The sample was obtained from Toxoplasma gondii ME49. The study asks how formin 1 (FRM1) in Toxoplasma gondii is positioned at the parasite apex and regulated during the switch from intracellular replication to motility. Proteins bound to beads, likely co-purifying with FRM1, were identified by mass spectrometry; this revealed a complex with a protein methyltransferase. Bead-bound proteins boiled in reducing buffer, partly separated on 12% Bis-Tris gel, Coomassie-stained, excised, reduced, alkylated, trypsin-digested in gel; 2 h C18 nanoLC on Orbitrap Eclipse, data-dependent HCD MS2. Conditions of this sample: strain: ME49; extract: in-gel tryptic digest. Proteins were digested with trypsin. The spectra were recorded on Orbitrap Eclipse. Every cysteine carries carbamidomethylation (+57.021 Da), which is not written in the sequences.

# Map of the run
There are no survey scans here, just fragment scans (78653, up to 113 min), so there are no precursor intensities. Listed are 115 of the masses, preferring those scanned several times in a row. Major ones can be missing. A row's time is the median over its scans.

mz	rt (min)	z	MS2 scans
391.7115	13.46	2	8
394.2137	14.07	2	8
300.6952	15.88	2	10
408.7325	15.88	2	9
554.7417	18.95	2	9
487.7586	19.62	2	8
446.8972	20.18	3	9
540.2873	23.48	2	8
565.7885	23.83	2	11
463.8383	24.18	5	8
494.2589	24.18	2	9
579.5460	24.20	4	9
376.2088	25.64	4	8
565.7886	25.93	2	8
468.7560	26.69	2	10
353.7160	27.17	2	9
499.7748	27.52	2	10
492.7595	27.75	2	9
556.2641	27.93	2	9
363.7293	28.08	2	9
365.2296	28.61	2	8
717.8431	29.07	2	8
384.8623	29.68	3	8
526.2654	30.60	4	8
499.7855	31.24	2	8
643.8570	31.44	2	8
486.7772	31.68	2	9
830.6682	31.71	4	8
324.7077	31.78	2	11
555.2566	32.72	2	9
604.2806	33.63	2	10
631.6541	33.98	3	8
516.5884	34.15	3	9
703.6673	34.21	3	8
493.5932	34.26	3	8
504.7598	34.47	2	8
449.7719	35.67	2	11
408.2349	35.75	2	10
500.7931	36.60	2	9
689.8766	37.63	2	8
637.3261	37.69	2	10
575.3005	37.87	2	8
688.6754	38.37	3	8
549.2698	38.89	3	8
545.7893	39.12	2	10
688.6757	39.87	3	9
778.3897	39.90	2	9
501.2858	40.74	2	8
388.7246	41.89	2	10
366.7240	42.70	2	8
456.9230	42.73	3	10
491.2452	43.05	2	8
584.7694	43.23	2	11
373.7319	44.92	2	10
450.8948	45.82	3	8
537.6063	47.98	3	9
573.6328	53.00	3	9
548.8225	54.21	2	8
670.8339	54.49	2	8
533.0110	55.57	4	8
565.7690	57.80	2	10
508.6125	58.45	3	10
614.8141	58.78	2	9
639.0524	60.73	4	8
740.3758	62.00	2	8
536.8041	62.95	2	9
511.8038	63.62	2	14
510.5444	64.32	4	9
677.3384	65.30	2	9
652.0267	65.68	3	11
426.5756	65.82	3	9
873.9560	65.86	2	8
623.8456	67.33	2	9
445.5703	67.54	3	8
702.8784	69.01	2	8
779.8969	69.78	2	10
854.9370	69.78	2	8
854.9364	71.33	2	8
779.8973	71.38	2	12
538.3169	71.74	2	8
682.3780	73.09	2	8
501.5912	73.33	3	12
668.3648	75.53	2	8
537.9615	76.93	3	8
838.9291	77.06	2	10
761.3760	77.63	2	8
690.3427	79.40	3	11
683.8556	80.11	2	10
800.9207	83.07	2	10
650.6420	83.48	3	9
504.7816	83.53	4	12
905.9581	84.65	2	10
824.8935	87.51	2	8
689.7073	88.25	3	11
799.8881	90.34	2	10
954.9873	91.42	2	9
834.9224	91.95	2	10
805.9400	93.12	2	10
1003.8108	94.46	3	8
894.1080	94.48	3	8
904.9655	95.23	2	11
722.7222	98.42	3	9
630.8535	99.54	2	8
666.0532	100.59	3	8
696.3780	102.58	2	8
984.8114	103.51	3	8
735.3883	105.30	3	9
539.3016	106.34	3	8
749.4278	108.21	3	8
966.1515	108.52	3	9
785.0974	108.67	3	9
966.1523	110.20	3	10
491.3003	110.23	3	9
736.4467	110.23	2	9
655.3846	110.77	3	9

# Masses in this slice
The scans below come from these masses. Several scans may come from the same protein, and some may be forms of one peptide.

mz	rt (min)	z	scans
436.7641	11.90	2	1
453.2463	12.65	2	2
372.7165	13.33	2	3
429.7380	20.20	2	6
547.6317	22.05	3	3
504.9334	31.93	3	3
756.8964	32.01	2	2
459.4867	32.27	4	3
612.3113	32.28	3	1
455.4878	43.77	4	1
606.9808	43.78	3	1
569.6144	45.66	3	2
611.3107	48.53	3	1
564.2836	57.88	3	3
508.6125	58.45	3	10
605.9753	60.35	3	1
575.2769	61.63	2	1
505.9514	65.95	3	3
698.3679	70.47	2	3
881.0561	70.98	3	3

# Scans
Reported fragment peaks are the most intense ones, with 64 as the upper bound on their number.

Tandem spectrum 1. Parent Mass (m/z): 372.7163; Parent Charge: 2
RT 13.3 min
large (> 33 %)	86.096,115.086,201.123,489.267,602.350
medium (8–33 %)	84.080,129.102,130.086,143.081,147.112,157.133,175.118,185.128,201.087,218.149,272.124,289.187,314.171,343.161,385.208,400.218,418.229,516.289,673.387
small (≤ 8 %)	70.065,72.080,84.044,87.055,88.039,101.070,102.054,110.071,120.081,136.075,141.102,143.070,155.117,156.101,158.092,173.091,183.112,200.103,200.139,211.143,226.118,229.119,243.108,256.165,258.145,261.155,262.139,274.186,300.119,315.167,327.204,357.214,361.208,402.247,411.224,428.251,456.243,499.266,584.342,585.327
Match: AALAEAAK 99%
Marked peaks:
84.044,E-H2O immonium
84.080,K-NH3 immonium
86.096,L/I immonium
102.054,E immonium
115.086,a2
129.102,y1-H2O
130.086,y1-NH3
143.081,b2
147.112,y1
157.133,internal AL-CO
173.091,internal AE-CO
185.128,internal AL
200.139,y2-H2O
201.087,internal AE
201.123,y2-NH3
218.149,y2
256.165,b3
272.124,internal AEA
289.187,y3
314.171,internal LAE
327.204,b4
343.161,internal AEAA
385.208,internal ALAE
400.218,y4-H2O
418.229,y4
428.251,a5
456.243,b5
489.267,y5
584.342,y6-H2O
585.327,y6-NH3
602.350,y6
673.387,y7

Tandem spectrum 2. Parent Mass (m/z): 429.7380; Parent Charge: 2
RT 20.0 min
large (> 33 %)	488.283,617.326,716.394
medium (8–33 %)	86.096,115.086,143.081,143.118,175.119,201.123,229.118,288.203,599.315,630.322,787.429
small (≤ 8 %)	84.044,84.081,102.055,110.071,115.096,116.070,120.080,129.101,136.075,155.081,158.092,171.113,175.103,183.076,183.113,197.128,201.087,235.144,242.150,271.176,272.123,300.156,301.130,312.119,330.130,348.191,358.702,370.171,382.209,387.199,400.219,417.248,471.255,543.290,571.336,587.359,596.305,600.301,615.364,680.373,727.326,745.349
Match: AAVEAEIR 99%
Marked peaks:
84.044,E-H2O immonium
86.096,L/I immonium
102.055,E immonium
115.086,a2
143.081,b2
143.118,internal AV-CO
158.092,y1-NH3
171.113,internal AV
175.119,y1
183.076,internal EA-H2O
201.087,internal EA
201.123,internal VE-CO
229.118,internal VE
242.150,b3
271.176,y2-NH3
288.203,y2
300.156,internal AVE
312.119,internal EAE-H2O
330.130,internal EAE
358.702,y6++
400.219,y3-NH3
417.248,y3
471.255,y4-NH3
488.283,y4
599.315,y5-H2O
600.301,y5-NH3
617.326,y5
716.394,y6
787.429,y7

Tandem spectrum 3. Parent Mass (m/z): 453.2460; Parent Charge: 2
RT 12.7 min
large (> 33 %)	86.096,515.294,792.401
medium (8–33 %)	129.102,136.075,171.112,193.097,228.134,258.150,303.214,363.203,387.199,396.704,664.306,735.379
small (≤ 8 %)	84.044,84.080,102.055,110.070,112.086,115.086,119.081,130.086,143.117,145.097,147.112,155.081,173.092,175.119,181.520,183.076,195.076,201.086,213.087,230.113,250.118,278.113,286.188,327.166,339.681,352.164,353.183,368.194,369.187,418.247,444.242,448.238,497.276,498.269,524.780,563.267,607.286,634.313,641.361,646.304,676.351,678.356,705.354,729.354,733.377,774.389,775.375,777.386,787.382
Match: IGGYPDRK 99%
Marked peaks:
84.080,K-NH3 immonium
86.096,L/I immonium
112.086,R-NH3 immonium
129.102,y1-H2O
130.086,y1-NH3
136.075,Y immonium
143.117,a2
147.112,y1
171.112,b2
213.087,internal PD
228.134,b3
258.150,y4++
278.113,internal GGY
286.188,y2-NH3
303.214,y2
339.681,y5++
368.194,y6++
369.187,internal PDR
396.704,y7++
444.242,parent-H2O++
498.269,y4-NH3
515.294,y4
678.356,y5
735.379,y6
774.389,y7-H2O
775.375,y7-NH3
792.401,y7

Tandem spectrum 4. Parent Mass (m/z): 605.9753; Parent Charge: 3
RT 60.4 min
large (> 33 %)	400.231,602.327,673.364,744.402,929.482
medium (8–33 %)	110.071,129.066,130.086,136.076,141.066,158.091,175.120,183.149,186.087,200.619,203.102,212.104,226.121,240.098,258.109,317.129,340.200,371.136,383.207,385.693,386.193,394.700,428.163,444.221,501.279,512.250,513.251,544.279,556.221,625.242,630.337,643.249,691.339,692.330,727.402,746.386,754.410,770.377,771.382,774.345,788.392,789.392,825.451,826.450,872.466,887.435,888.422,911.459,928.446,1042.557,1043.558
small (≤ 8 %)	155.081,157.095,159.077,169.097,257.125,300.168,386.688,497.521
Match: EQMGQSLLGQAATTPAGR 99%
Marked peaks:
129.066,internal AG
158.091,y1-NH3
169.097,internal PA
175.120,y1
186.087,internal GQ
200.619,y4++
203.102,internal TT
226.121,internal PAG
240.098,b2-H2O
257.125,internal GQA
258.109,b2
317.129,internal QMG
371.136,b3-H2O
383.207,y4-NH3
400.231,y4
428.163,b4-H2O
501.279,y5
556.221,b5-H2O
602.327,y6
643.249,b6-H2O
673.364,y7
744.402,y8
774.345,b7
872.466,y9
887.435,b8
929.482,y10
1042.557,y11
1043.558,y11 isotope

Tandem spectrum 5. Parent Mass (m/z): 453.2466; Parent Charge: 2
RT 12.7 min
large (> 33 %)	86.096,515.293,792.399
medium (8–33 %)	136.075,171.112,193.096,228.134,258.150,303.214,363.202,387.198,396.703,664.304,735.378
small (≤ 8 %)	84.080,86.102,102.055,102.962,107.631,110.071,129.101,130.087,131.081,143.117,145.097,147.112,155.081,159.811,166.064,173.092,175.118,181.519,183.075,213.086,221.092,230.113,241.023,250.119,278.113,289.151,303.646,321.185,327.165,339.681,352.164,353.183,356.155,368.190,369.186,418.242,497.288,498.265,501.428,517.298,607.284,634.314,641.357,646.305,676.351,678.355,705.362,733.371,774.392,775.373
Same precursor as scan 3 and at about the same time. Shared peaks include that scan's y4, y4++, y5, y5++, y6, y6++, y7 and y7++.
Match: IGGYPDRK 99%
Marked peaks:
84.080,K-NH3 immonium
86.096,L/I immonium
129.101,y1-H2O
130.087,y1-NH3
136.075,Y immonium
143.117,a2
147.112,y1
171.112,b2
193.096,internal GY-CO
213.086,internal PD
221.092,internal GY
228.134,b3
258.150,y4++
278.113,internal GGY
303.214,y2
339.681,y5++
368.190,y6++
369.186,internal PDR
396.703,y7++
418.242,y3
497.288,y4-H2O
498.265,y4-NH3
515.293,y4
678.355,y5
735.378,y6
774.392,y7-H2O
775.373,y7-NH3
792.399,y7

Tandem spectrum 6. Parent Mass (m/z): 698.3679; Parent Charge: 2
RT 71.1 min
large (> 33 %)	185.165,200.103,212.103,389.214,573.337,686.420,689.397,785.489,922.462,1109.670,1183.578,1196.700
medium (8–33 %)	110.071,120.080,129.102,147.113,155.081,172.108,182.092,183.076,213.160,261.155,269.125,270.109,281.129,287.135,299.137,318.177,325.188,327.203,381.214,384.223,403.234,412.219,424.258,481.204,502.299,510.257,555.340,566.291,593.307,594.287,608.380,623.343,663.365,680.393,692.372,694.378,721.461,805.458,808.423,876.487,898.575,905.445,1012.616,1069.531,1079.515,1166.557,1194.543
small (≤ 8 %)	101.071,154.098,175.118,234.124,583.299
Match: LVNFNNAIEAYK 99%
Marked peaks:
120.080,F immonium
129.102,y1-H2O
147.113,y1
185.165,a2
213.160,b2
327.203,b3
381.214,y3
510.257,y4
623.343,y5
694.378,y6
808.423,y7
905.445,y8-NH3
922.462,y8
1069.531,y9
1166.557,y10-NH3
1183.578,y10

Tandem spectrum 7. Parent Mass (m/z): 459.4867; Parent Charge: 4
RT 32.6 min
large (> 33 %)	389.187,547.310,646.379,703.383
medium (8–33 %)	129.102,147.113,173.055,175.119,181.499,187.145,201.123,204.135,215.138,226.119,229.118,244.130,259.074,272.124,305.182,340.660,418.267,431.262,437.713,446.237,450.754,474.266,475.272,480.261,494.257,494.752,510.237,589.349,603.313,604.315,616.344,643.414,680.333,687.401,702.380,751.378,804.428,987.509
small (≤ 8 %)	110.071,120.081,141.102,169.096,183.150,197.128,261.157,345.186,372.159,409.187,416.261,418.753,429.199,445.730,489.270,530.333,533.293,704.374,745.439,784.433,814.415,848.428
Match: KDHQGNPPLPAGLTM[Oxidation]SR 99%
Marked peaks:
110.071,H immonium
175.119,y1
226.119,b2-H2O
244.130,b2
340.660,b6++
345.186,y3-CH4SO
389.187,b7++
409.187,y3
429.199,b8-NH3++
437.713,b8++
446.237,y4-CH4SO
494.257,b9++
510.237,y4
616.344,y6-CH4SO
680.333,y6
751.378,y7
784.433,y8-CH4SO
848.428,y8
987.509,b9

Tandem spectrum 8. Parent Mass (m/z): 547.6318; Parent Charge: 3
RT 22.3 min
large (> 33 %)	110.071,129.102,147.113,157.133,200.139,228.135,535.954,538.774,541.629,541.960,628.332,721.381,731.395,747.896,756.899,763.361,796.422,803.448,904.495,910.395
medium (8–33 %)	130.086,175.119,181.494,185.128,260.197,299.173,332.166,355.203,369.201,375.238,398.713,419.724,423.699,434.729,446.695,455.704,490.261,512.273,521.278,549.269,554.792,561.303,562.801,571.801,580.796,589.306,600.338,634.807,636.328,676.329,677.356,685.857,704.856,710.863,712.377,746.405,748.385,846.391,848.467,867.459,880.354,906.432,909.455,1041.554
Match: KAAVETHTAAQCILK 99%
Marked peaks:
110.071,H immonium
129.102,y1-H2O
130.086,y1-NH3
147.113,y1
200.139,b2
260.197,y2
369.201,b7++
419.724,b8++
512.273,y9-H2O++
521.278,y9++
541.629,parent-H2O+++
541.960,parent-NH3+++
554.792,b11++
562.801,y10-H2O++
571.801,y10++
600.338,b6
634.807,b12++
636.328,y11++
677.356,y12-NH3++
685.857,y12++
712.377,y13-H2O++
721.381,y13++
747.896,b14++
748.385,y14-NH3++
756.899,y14++
803.448,y7
904.495,y8
1041.554,y9

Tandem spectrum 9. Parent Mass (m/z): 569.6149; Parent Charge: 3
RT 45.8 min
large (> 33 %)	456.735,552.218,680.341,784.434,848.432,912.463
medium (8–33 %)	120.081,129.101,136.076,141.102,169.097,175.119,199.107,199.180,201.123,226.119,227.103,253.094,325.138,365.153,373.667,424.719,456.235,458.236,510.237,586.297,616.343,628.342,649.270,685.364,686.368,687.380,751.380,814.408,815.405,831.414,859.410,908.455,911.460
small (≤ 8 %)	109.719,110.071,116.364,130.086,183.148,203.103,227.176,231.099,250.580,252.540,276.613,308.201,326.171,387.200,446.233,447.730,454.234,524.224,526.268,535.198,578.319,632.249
Against scan 7, this peptide measures about 128.09 Da lighter. The peaks in common include scan 7's y1, y4, y6, y7 and y8. Moved by the same mass, divided by the ion's charge: that scan's b6++ to 276.613 (b5++ here), b7++ to 325.138 (b6++ here), b8++ to 373.667 (b7++ here), b9 to 859.410 (b8 here).
Match: DHQGNPPLPAGLTM[Oxidation]SR 99%
Marked peaks:
110.071,H immonium
175.119,y1
226.119,internal PAG
253.094,b2
276.613,b5++
308.201,internal PPL
325.138,b6++
365.153,b7-NH3++
373.667,b7++
424.719,y8++
510.237,y4
524.224,a5
535.198,b5-NH3
552.218,b5
578.319,y11++
616.343,y6-CH4SO
632.249,b6-NH3
649.270,b6
680.341,y6
687.380,y7-CH4SO
751.380,y7
784.434,y8-CH4SO
831.414,y8-NH3
848.432,y8
859.410,b8

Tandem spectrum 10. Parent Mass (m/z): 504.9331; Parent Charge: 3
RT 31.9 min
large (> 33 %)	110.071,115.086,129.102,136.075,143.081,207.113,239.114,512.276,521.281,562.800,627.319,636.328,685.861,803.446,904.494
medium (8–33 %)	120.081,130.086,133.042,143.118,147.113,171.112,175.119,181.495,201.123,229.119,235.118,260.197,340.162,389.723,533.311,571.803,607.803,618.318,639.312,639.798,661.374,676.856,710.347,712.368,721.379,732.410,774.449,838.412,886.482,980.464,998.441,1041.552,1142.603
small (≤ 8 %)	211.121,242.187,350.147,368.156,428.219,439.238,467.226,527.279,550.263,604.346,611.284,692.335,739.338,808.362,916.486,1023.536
Compared with scan 8, this peptide measures about 128.10 Da lighter. Recurring here: that scan's y7, y8, y9, y9++, y10++, y11++, y12++ and y13++.
Match: AAVETHTAAQCILK 99%
Marked peaks:
110.071,H immonium
115.086,a2
129.102,y1-H2O
130.086,y1-NH3
133.042,C(cam) immonium
143.081,b2
143.118,internal AV-CO
147.113,y1
171.112,internal AV
201.123,internal VE-CO
211.121,internal TH-CO
229.119,internal VE
239.114,internal TH
242.187,y2-H2O
260.197,y2
340.162,internal THT
350.147,internal ETH-H2O
368.156,internal ETH
467.226,internal VETH
512.276,y9-H2O++
521.281,y9++
533.311,y4
562.800,y10-H2O++
571.803,y10++
627.319,y11-H2O++
636.328,y11++
661.374,y5
676.856,y12-H2O++
685.861,y12++
692.335,b7-H2O
710.347,b7
712.368,y13-H2O++
721.379,y13++
732.410,y6
803.446,y7
886.482,y8-H2O
904.494,y8
1023.536,y9-H2O
1041.552,y9
1142.603,y10

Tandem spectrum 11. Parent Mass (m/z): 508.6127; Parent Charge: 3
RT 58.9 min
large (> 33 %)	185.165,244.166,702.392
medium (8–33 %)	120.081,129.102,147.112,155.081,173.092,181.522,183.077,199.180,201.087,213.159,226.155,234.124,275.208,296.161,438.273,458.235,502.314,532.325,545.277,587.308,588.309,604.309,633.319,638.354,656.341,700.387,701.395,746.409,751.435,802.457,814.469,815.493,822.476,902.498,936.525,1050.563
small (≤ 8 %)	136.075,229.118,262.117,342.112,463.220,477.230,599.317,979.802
Compared with scan 6, the neutral mass is about 128.10 Da heavier. Shared peaks include scan 6's b2 and y1. Shifted by that mass: scan 6's y4 to 638.354 (y5 here), y5 to 751.435 (y6 here), y6 to 822.476 (y7 here), y7 to 936.525 (y8 here), y8 to 1050.563 (y9 here).
Match: LVNFNNAIEAYKK 99%
Marked peaks:
120.081,F immonium
129.102,y1-H2O
136.075,Y immonium
147.112,y1
185.165,a2
213.159,b2
275.208,y2
438.273,y3
588.309,b5
599.317,y10++
638.354,y5
656.341,y11++
751.435,y6
822.476,y7
936.525,y8
1050.563,y9

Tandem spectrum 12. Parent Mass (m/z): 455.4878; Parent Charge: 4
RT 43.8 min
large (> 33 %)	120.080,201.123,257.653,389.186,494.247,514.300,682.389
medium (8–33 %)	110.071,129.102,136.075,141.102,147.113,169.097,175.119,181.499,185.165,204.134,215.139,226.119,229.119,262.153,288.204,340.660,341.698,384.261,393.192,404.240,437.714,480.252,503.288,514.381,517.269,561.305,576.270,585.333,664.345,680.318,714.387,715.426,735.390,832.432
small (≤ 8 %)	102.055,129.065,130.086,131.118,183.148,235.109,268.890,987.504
Compared with scan 7, the neutral mass is about 16.00 Da lighter. Recurring here: that scan's b6++, b7++, b8++, b9 and y1. Moved by the same mass: scan 7's y3 to 393.192, y4 to 494.247, y6 to 664.345, y7 to 735.390, y8 to 832.432.
Match: KDHQGNPPLPAGLTMSR 99%
Marked peaks:
110.071,H immonium
175.119,y1
226.119,b2-H2O
262.153,y2
340.660,b6++
389.186,b7++
393.192,y3
437.714,b8++
494.247,y4
561.305,y11-H2O++
664.345,y6
680.318,b6
735.390,y7
832.432,y8
987.504,b9

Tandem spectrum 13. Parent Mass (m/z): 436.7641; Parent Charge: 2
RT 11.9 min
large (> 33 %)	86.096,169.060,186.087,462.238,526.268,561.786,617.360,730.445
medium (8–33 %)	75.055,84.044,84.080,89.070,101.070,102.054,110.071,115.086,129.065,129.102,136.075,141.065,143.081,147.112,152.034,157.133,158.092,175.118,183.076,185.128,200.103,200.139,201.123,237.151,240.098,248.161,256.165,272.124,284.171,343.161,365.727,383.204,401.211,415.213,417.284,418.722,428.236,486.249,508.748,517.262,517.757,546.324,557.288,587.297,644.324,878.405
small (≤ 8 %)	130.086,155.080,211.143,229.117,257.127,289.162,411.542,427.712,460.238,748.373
Against scan 1, the neutral mass is about 128.10 Da heavier. Shared peaks include that scan's b2, b3 and y1. Moved by the same mass: scan 1's y3 to 417.284 (y4 here), y4 to 546.324 (y5 here), y5 to 617.360 (y6 here), y6 to 730.445 (y7 here).
Match: AALAEAAKK 99%
Marked peaks:
84.044,E-H2O immonium
84.080,K-NH3 immonium
86.096,L/I immonium
102.054,E immonium
115.086,a2
129.102,y1-H2O
130.086,y1-NH3
143.081,b2
147.112,y1
256.165,b3
272.124,internal AEA
343.161,internal AEAA
365.727,y7++
417.284,y4
546.324,y5
617.360,y6
730.445,y7

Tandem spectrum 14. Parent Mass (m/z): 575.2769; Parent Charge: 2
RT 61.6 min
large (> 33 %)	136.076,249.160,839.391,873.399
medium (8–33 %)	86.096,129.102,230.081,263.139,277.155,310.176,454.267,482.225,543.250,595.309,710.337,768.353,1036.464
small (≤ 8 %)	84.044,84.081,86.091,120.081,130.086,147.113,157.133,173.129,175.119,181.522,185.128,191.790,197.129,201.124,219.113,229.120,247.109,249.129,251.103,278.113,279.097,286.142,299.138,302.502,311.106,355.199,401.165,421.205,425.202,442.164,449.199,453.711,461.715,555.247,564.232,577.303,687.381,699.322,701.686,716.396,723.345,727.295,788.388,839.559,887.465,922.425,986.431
Match: LYYDIGDYK 99%
Marked peaks:
84.081,K-NH3 immonium
86.096,L/I immonium
129.102,y1-H2O
130.086,y1-NH3
136.076,Y immonium
147.113,y1
201.124,internal DI-CO
229.120,internal DI
249.160,a2
251.103,internal YD-CO
277.155,b2
279.097,internal YD
286.142,internal DIG
310.176,y2
401.165,internal DIGD
425.202,y3
442.164,internal YYD
482.225,y4
555.247,b4
577.303,y5-H2O
595.309,y5
710.337,y6
873.399,y7
1036.464,y8

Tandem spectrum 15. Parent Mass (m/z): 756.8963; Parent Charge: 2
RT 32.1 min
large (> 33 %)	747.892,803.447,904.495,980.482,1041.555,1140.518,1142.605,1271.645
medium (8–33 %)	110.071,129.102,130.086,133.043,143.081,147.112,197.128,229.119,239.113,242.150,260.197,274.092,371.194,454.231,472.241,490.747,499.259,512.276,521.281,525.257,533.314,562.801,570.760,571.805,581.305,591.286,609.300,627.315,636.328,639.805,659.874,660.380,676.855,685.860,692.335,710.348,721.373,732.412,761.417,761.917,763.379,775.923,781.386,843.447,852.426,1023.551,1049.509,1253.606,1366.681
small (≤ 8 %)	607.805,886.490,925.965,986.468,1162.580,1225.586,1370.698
The same neutral mass as scan 10, at another charge and at about the same time. Shared peaks include that scan's y8, y9, y9++, y10, y10++, y11++, y12++ and y13++.
Match: AAVETHTAAQCILK 99%
Marked peaks:
110.071,H immonium
129.102,y1-H2O
130.086,y1-NH3
133.043,C(cam) immonium
143.081,b2
147.112,y1
229.119,internal VE
239.113,internal TH
242.150,b3
260.197,y2
371.194,b4
454.231,b5-H2O
472.241,b5
490.747,b10++
512.276,y9-H2O++
521.281,y9++
533.314,y4
562.801,y10-H2O++
570.760,b11++
571.805,y10++
581.305,a6
591.286,b6-H2O
609.300,b6
627.315,y11-H2O++
636.328,y11++
676.855,y12-H2O++
685.860,y12++
692.335,b7-H2O
710.348,b7
721.373,y13++
732.412,y6
747.892,parent-H2O++
763.379,b8-H2O
781.386,b8
803.447,y7
852.426,b9
886.490,y8-H2O
904.495,y8
980.482,b10
1023.551,y9-H2O
1041.555,y9
1140.518,b11
1142.605,y10
1253.606,b12
1271.645,y11
1366.681,b13

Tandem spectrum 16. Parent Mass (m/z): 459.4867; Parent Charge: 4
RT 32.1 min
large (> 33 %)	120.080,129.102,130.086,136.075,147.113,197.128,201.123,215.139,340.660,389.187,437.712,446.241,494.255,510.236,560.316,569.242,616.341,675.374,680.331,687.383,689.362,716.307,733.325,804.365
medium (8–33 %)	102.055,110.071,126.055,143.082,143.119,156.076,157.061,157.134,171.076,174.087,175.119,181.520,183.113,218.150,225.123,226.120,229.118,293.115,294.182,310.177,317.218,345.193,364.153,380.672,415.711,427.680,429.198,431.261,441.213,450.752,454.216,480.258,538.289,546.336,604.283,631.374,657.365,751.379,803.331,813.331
Same precursor as scan 7. Recurring here: that scan's b6++, b7++, b8++, b9++, y1, y4 and y7.
Match: KDHQGNPPLPAGLTM[Oxidation]SR 99%
Marked peaks:
110.071,H immonium
175.119,y1
226.120,b2-H2O
340.660,b6++
380.672,b7-NH3++
389.187,b7++
415.711,y8-H2O++
429.198,b8-NH3++
437.712,b8++
494.255,b9++
510.236,y4
616.341,y6-CH4SO
687.383,y7-CH4SO
751.379,y7

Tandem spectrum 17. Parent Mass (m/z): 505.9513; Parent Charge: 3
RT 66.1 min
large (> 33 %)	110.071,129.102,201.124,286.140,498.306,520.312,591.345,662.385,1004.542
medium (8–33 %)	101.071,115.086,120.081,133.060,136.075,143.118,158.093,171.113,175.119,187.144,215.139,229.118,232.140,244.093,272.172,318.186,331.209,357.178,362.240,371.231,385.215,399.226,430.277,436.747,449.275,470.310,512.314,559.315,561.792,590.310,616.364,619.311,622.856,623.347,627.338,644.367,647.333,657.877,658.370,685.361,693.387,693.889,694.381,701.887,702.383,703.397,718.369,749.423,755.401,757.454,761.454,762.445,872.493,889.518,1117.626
Match: LGDILDQVAAASSKK 99%
Marked peaks:
101.071,Q immonium
129.102,y1-H2O
143.118,a2
171.113,b2
201.124,internal DI-CO
229.118,internal DI
244.093,internal DQ
286.140,b3
357.178,internal LDQ
362.240,y3
371.231,a4
399.226,b4
436.747,y9-NH3++
449.275,y4
512.314,b5
520.312,y5
559.315,y11++
591.345,y6
627.338,b6
644.367,y7-H2O
662.385,y7
685.361,b14++
701.887,y14++
755.401,b7
761.454,y8
872.493,y9-NH3
889.518,y9
1004.542,y10
1117.626,y11
Likely also present: TIEVLGANAGCVVGR (3+, m/z 505.94): y1 175.119, b2 215.139, y2 232.140, y3 331.209, y4 430.277, y5 590.310, y6 647.333, y7 718.369

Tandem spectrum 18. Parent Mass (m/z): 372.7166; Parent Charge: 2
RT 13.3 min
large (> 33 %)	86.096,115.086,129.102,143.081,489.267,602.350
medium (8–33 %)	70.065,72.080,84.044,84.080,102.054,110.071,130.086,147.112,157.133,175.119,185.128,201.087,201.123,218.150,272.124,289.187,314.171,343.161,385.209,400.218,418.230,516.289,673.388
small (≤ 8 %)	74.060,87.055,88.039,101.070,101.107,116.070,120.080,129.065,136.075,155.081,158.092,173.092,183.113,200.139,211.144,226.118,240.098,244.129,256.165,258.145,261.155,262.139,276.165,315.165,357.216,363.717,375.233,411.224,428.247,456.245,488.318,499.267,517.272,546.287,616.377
Same precursor as scan 1 and at about the same time. The peaks in common include that scan's b5, y1, y2, y3, y4, y5, y6 and y7.
Match: AALAEAAK 99%
Marked peaks:
84.044,E-H2O immonium
84.080,K-NH3 immonium
86.096,L/I immonium
101.107,K immonium
102.054,E immonium
115.086,a2
129.102,y1-H2O
130.086,y1-NH3
143.081,b2
147.112,y1
157.133,internal AL-CO
173.092,internal AE-CO
185.128,internal AL
200.139,y2-H2O
201.087,internal AE
201.123,y2-NH3
218.150,y2
256.165,b3
272.124,internal AEA
289.187,y3
314.171,internal LAE
343.161,internal AEAA
385.209,internal ALAE
400.218,y4-H2O
418.230,y4
428.247,a5
456.245,b5
489.267,y5
602.350,y6
673.388,y7

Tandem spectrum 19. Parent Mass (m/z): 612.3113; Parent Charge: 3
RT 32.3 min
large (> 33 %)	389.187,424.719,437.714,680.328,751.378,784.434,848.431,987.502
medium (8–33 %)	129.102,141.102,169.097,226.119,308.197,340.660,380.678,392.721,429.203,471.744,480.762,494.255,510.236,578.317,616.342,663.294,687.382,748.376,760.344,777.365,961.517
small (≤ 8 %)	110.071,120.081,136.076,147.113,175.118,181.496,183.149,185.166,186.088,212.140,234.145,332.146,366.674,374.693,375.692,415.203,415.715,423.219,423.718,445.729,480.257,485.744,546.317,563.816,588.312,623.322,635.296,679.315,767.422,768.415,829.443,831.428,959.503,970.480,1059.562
Same neutral mass as scan 7, in a different charge state and at about the same time. Recurring here: that scan's b7++, b8++, b9, b9++, y1, y4, y7 and y8.
Match: KDHQGNPPLPAGLTM[Oxidation]SR 99%
Marked peaks:
110.071,H immonium
141.102,internal PA-CO
169.097,internal PA
175.118,y1
186.088,internal QG
226.119,b2-H2O
308.197,internal PPL
332.146,b6-NH3++
340.660,b6++
380.678,b7-NH3++
389.187,b7++
392.721,y8-CH4SO++
415.715,y8-H2O++
424.719,y8++
429.203,b8-NH3++
437.714,b8++
485.744,b9-NH3++
494.255,b9++
510.236,y4
546.317,y11-CH4SO++
578.317,y11++
616.342,y6-CH4SO
623.322,y5
687.382,y7-CH4SO
751.378,y7
760.344,b7-NH3
777.365,b7
784.434,y8-CH4SO
848.431,y8
959.503,a9
961.517,y9
970.480,b9-NH3
987.502,b9

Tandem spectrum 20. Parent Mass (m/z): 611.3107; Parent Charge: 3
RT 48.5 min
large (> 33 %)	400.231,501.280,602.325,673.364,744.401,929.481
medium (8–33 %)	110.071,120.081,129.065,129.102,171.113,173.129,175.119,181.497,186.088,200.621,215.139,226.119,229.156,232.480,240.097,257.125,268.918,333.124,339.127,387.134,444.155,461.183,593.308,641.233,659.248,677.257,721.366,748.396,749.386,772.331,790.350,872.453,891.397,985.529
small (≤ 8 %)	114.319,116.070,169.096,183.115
Relative to scan 4, this peptide measures about 16.01 Da heavier. Recurring here: scan 4's y4, y4++, y5, y6, y7, y8, y9 and y10. Moved by the same mass: scan 4's b7 to 790.350.
Match: EQM[Oxidation]GQSLLGQAATTPAGR 90%
Marked peaks:
129.065,internal AG
169.096,internal PA
171.113,internal LG
175.119,y1
186.088,internal GQ
200.621,y4++
226.119,internal PAG
240.097,b2-H2O
257.125,internal GQA
333.124,internal QM[Oxidation]G
387.134,b3-H2O
400.231,y4
444.155,b4-H2O
461.183,internal QM[Oxidation]GQ
501.280,y5
602.325,y6
659.248,b6-H2O
673.364,y7
677.257,b6
744.401,y8
772.331,b7-H2O
790.350,b7
872.453,y9
929.481,y10

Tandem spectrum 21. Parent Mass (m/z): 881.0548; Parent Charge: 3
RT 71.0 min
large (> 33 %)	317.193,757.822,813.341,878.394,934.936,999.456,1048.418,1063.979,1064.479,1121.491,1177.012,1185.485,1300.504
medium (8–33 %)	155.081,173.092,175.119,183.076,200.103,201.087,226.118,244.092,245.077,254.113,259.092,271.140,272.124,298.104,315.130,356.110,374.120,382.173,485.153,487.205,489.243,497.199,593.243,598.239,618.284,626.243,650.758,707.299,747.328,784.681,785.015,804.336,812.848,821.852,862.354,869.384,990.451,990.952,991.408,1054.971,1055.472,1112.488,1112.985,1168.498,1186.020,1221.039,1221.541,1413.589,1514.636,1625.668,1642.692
Match: EAAQDEELLQTLDHGEDEEGDAAR 99%
Marked peaks:
173.092,a2
175.119,y1
183.076,b2-H2O
200.103,internal AQ
201.087,b2
244.092,internal QD
245.077,internal DE
254.113,b3-H2O
259.092,internal EE
271.140,internal AAQ
272.124,b3
315.130,internal AQD
317.193,y3
356.110,internal DEE-H2O
374.120,internal DEE
382.173,b4-H2O
487.205,internal DEEL
489.243,y5
497.199,b5-H2O
593.243,y11++
618.284,y6
626.243,b6-H2O
650.758,y12++
707.299,y13++
747.328,y7
757.822,y14++
812.848,y15-H2O++
813.341,y15-NH3++
821.852,y15++
862.354,y8
869.384,y16-H2O++
878.394,y16++
934.936,y17++
990.451,y18-H2O++
990.952,y18-NH3++
999.456,b9
1048.418,y10
1054.971,y19-H2O++
1055.472,y19-NH3++
1063.979,y19++
1064.479,y19++ isotope
1112.488,y20-H2O++
1112.985,y20-NH3++
1121.491,y20++
1177.012,y21-NH3++
1185.485,y11
1221.039,y22++
1221.541,y22++ isotope
1300.504,y12
1413.589,y13
1514.636,y14
1625.668,y15-NH3
1642.692,y15

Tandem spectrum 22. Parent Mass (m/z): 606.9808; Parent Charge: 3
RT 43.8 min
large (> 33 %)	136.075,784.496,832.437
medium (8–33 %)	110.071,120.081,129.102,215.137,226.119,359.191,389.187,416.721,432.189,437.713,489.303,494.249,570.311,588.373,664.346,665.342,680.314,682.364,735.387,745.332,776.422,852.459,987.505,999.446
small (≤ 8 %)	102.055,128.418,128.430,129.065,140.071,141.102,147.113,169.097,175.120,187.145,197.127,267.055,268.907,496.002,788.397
Same neutral mass as scan 12, at another charge and at about the same time. The peaks in common include that scan's b6, b7++, b8++, b9, y1, y6, y7 and y8.
Match: KDHQGNPPLPAGLTMSR 99%
Marked peaks:
110.071,H immonium
129.065,internal AG
141.102,internal PA-CO
169.097,internal PA
175.120,y1
226.119,b2-H2O
359.191,y7-H2O++
389.187,b7++
416.721,y8++
437.713,b8++
664.346,y6
680.314,b6
735.387,y7
832.437,y8
987.505,b9

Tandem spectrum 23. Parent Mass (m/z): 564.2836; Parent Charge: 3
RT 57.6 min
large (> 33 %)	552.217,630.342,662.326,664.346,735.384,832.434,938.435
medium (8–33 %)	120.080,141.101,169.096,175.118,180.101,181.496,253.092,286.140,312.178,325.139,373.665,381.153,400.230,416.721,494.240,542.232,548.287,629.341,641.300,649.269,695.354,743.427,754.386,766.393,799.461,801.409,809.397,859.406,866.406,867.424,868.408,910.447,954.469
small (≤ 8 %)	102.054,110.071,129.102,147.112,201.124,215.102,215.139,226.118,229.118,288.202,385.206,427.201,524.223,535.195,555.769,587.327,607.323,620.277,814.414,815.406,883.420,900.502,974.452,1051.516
Against scan 9, this peptide measures about 15.99 Da lighter. Recurring here: scan 9's b2, b5, b6, b6++, b7++, b8 and y1. Moved by the same mass, divided by the ion's charge: that scan's y4 to 494.240, y6 to 664.346, y7 to 735.384, y8 to 832.434, y8++ to 416.721.
Match: DHQGNPPLPAGLTMSR 99%
Marked peaks:
110.071,H immonium
141.101,internal PA-CO
169.096,internal PA
175.118,y1
215.139,internal LT
226.118,internal PAG
253.092,b2
325.139,b6++
373.665,b7++
381.153,b3
416.721,y8++
494.240,y4
524.223,a5
535.195,b5-NH3
552.217,b5
607.323,y5
649.269,b6
664.346,y6
735.384,y7
815.406,y8-NH3
832.434,y8
859.406,b8

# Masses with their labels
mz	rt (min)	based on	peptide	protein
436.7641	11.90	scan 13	AALAEAAKK	Eukaryotic translation initiation factor 3 subunit E (A0A125YQR2)
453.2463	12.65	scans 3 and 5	IGGYPDRK	Eukaryotic translation initiation factor 3 subunit E (A0A125YQR2)
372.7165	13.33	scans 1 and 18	AALAEAAK	Eukaryotic translation initiation factor 3 subunit E (A0A125YQR2)
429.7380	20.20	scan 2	AAVEAEIR	Eukaryotic translation initiation factor 3 subunit E (A0A125YQR2)
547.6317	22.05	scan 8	KAAVETHTAAQCILK	Eukaryotic translation initiation factor 3 subunit E (A0A125YQR2)
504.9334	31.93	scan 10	AAVETHTAAQCILK	Eukaryotic translation initiation factor 3 subunit E (A0A125YQR2)
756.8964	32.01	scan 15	AAVETHTAAQCILK	Eukaryotic translation initiation factor 3 subunit E (A0A125YQR2)
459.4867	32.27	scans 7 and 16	KDHQGNPPLPAGLTM[Oxidation]SR	Eukaryotic translation initiation factor 3 subunit E (A0A125YQR2)
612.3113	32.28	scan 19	KDHQGNPPLPAGLTM[Oxidation]SR	Eukaryotic translation initiation factor 3 subunit E (A0A125YQR2)
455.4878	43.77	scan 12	KDHQGNPPLPAGLTMSR	Eukaryotic translation initiation factor 3 subunit E (A0A125YQR2)
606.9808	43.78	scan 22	KDHQGNPPLPAGLTMSR	Eukaryotic translation initiation factor 3 subunit E (A0A125YQR2)
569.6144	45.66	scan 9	DHQGNPPLPAGLTM[Oxidation]SR	Eukaryotic translation initiation factor 3 subunit E (A0A125YQR2)
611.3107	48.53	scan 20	EQM[Oxidation]GQSLLGQAATTPAGR	Eukaryotic translation initiation factor 3 subunit E (A0A125YQR2)
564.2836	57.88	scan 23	DHQGNPPLPAGLTMSR	Eukaryotic translation initiation factor 3 subunit E (A0A125YQR2)
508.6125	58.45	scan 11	LVNFNNAIEAYKK	Eukaryotic translation initiation factor 3 subunit E (A0A125YQR2)
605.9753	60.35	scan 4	EQMGQSLLGQAATTPAGR	Eukaryotic translation initiation factor 3 subunit E (A0A125YQR2)
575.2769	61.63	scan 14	LYYDIGDYK	Eukaryotic translation initiation factor 3 subunit E (A0A125YQR2)
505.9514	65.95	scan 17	LGDILDQVAAASSKK	Eukaryotic translation initiation factor 3 subunit E (A0A125YQR2)
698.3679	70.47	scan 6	LVNFNNAIEAYK	Eukaryotic translation initiation factor 3 subunit E (A0A125YQR2)
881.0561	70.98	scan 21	EAAQDEELLQTLDHGEDEEGDAAR	Eukaryotic translation initiation factor 3 subunit E (A0A125YQR2)

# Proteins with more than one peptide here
- Scans 1, 2, 3, 4, 5, 6, 7, 8, 9, 10, 11, 12, 13, 14, 15, 16, 17, 18, 19, 20, 21, 22 and 23: 14 peptides of Eukaryotic translation initiation factor 3 subunit E (TGME49_273520, A0A125YQR2). These scans cover residues 52-77, 83-95, 101-108, 144-152 and 212-289 of its 601 residues.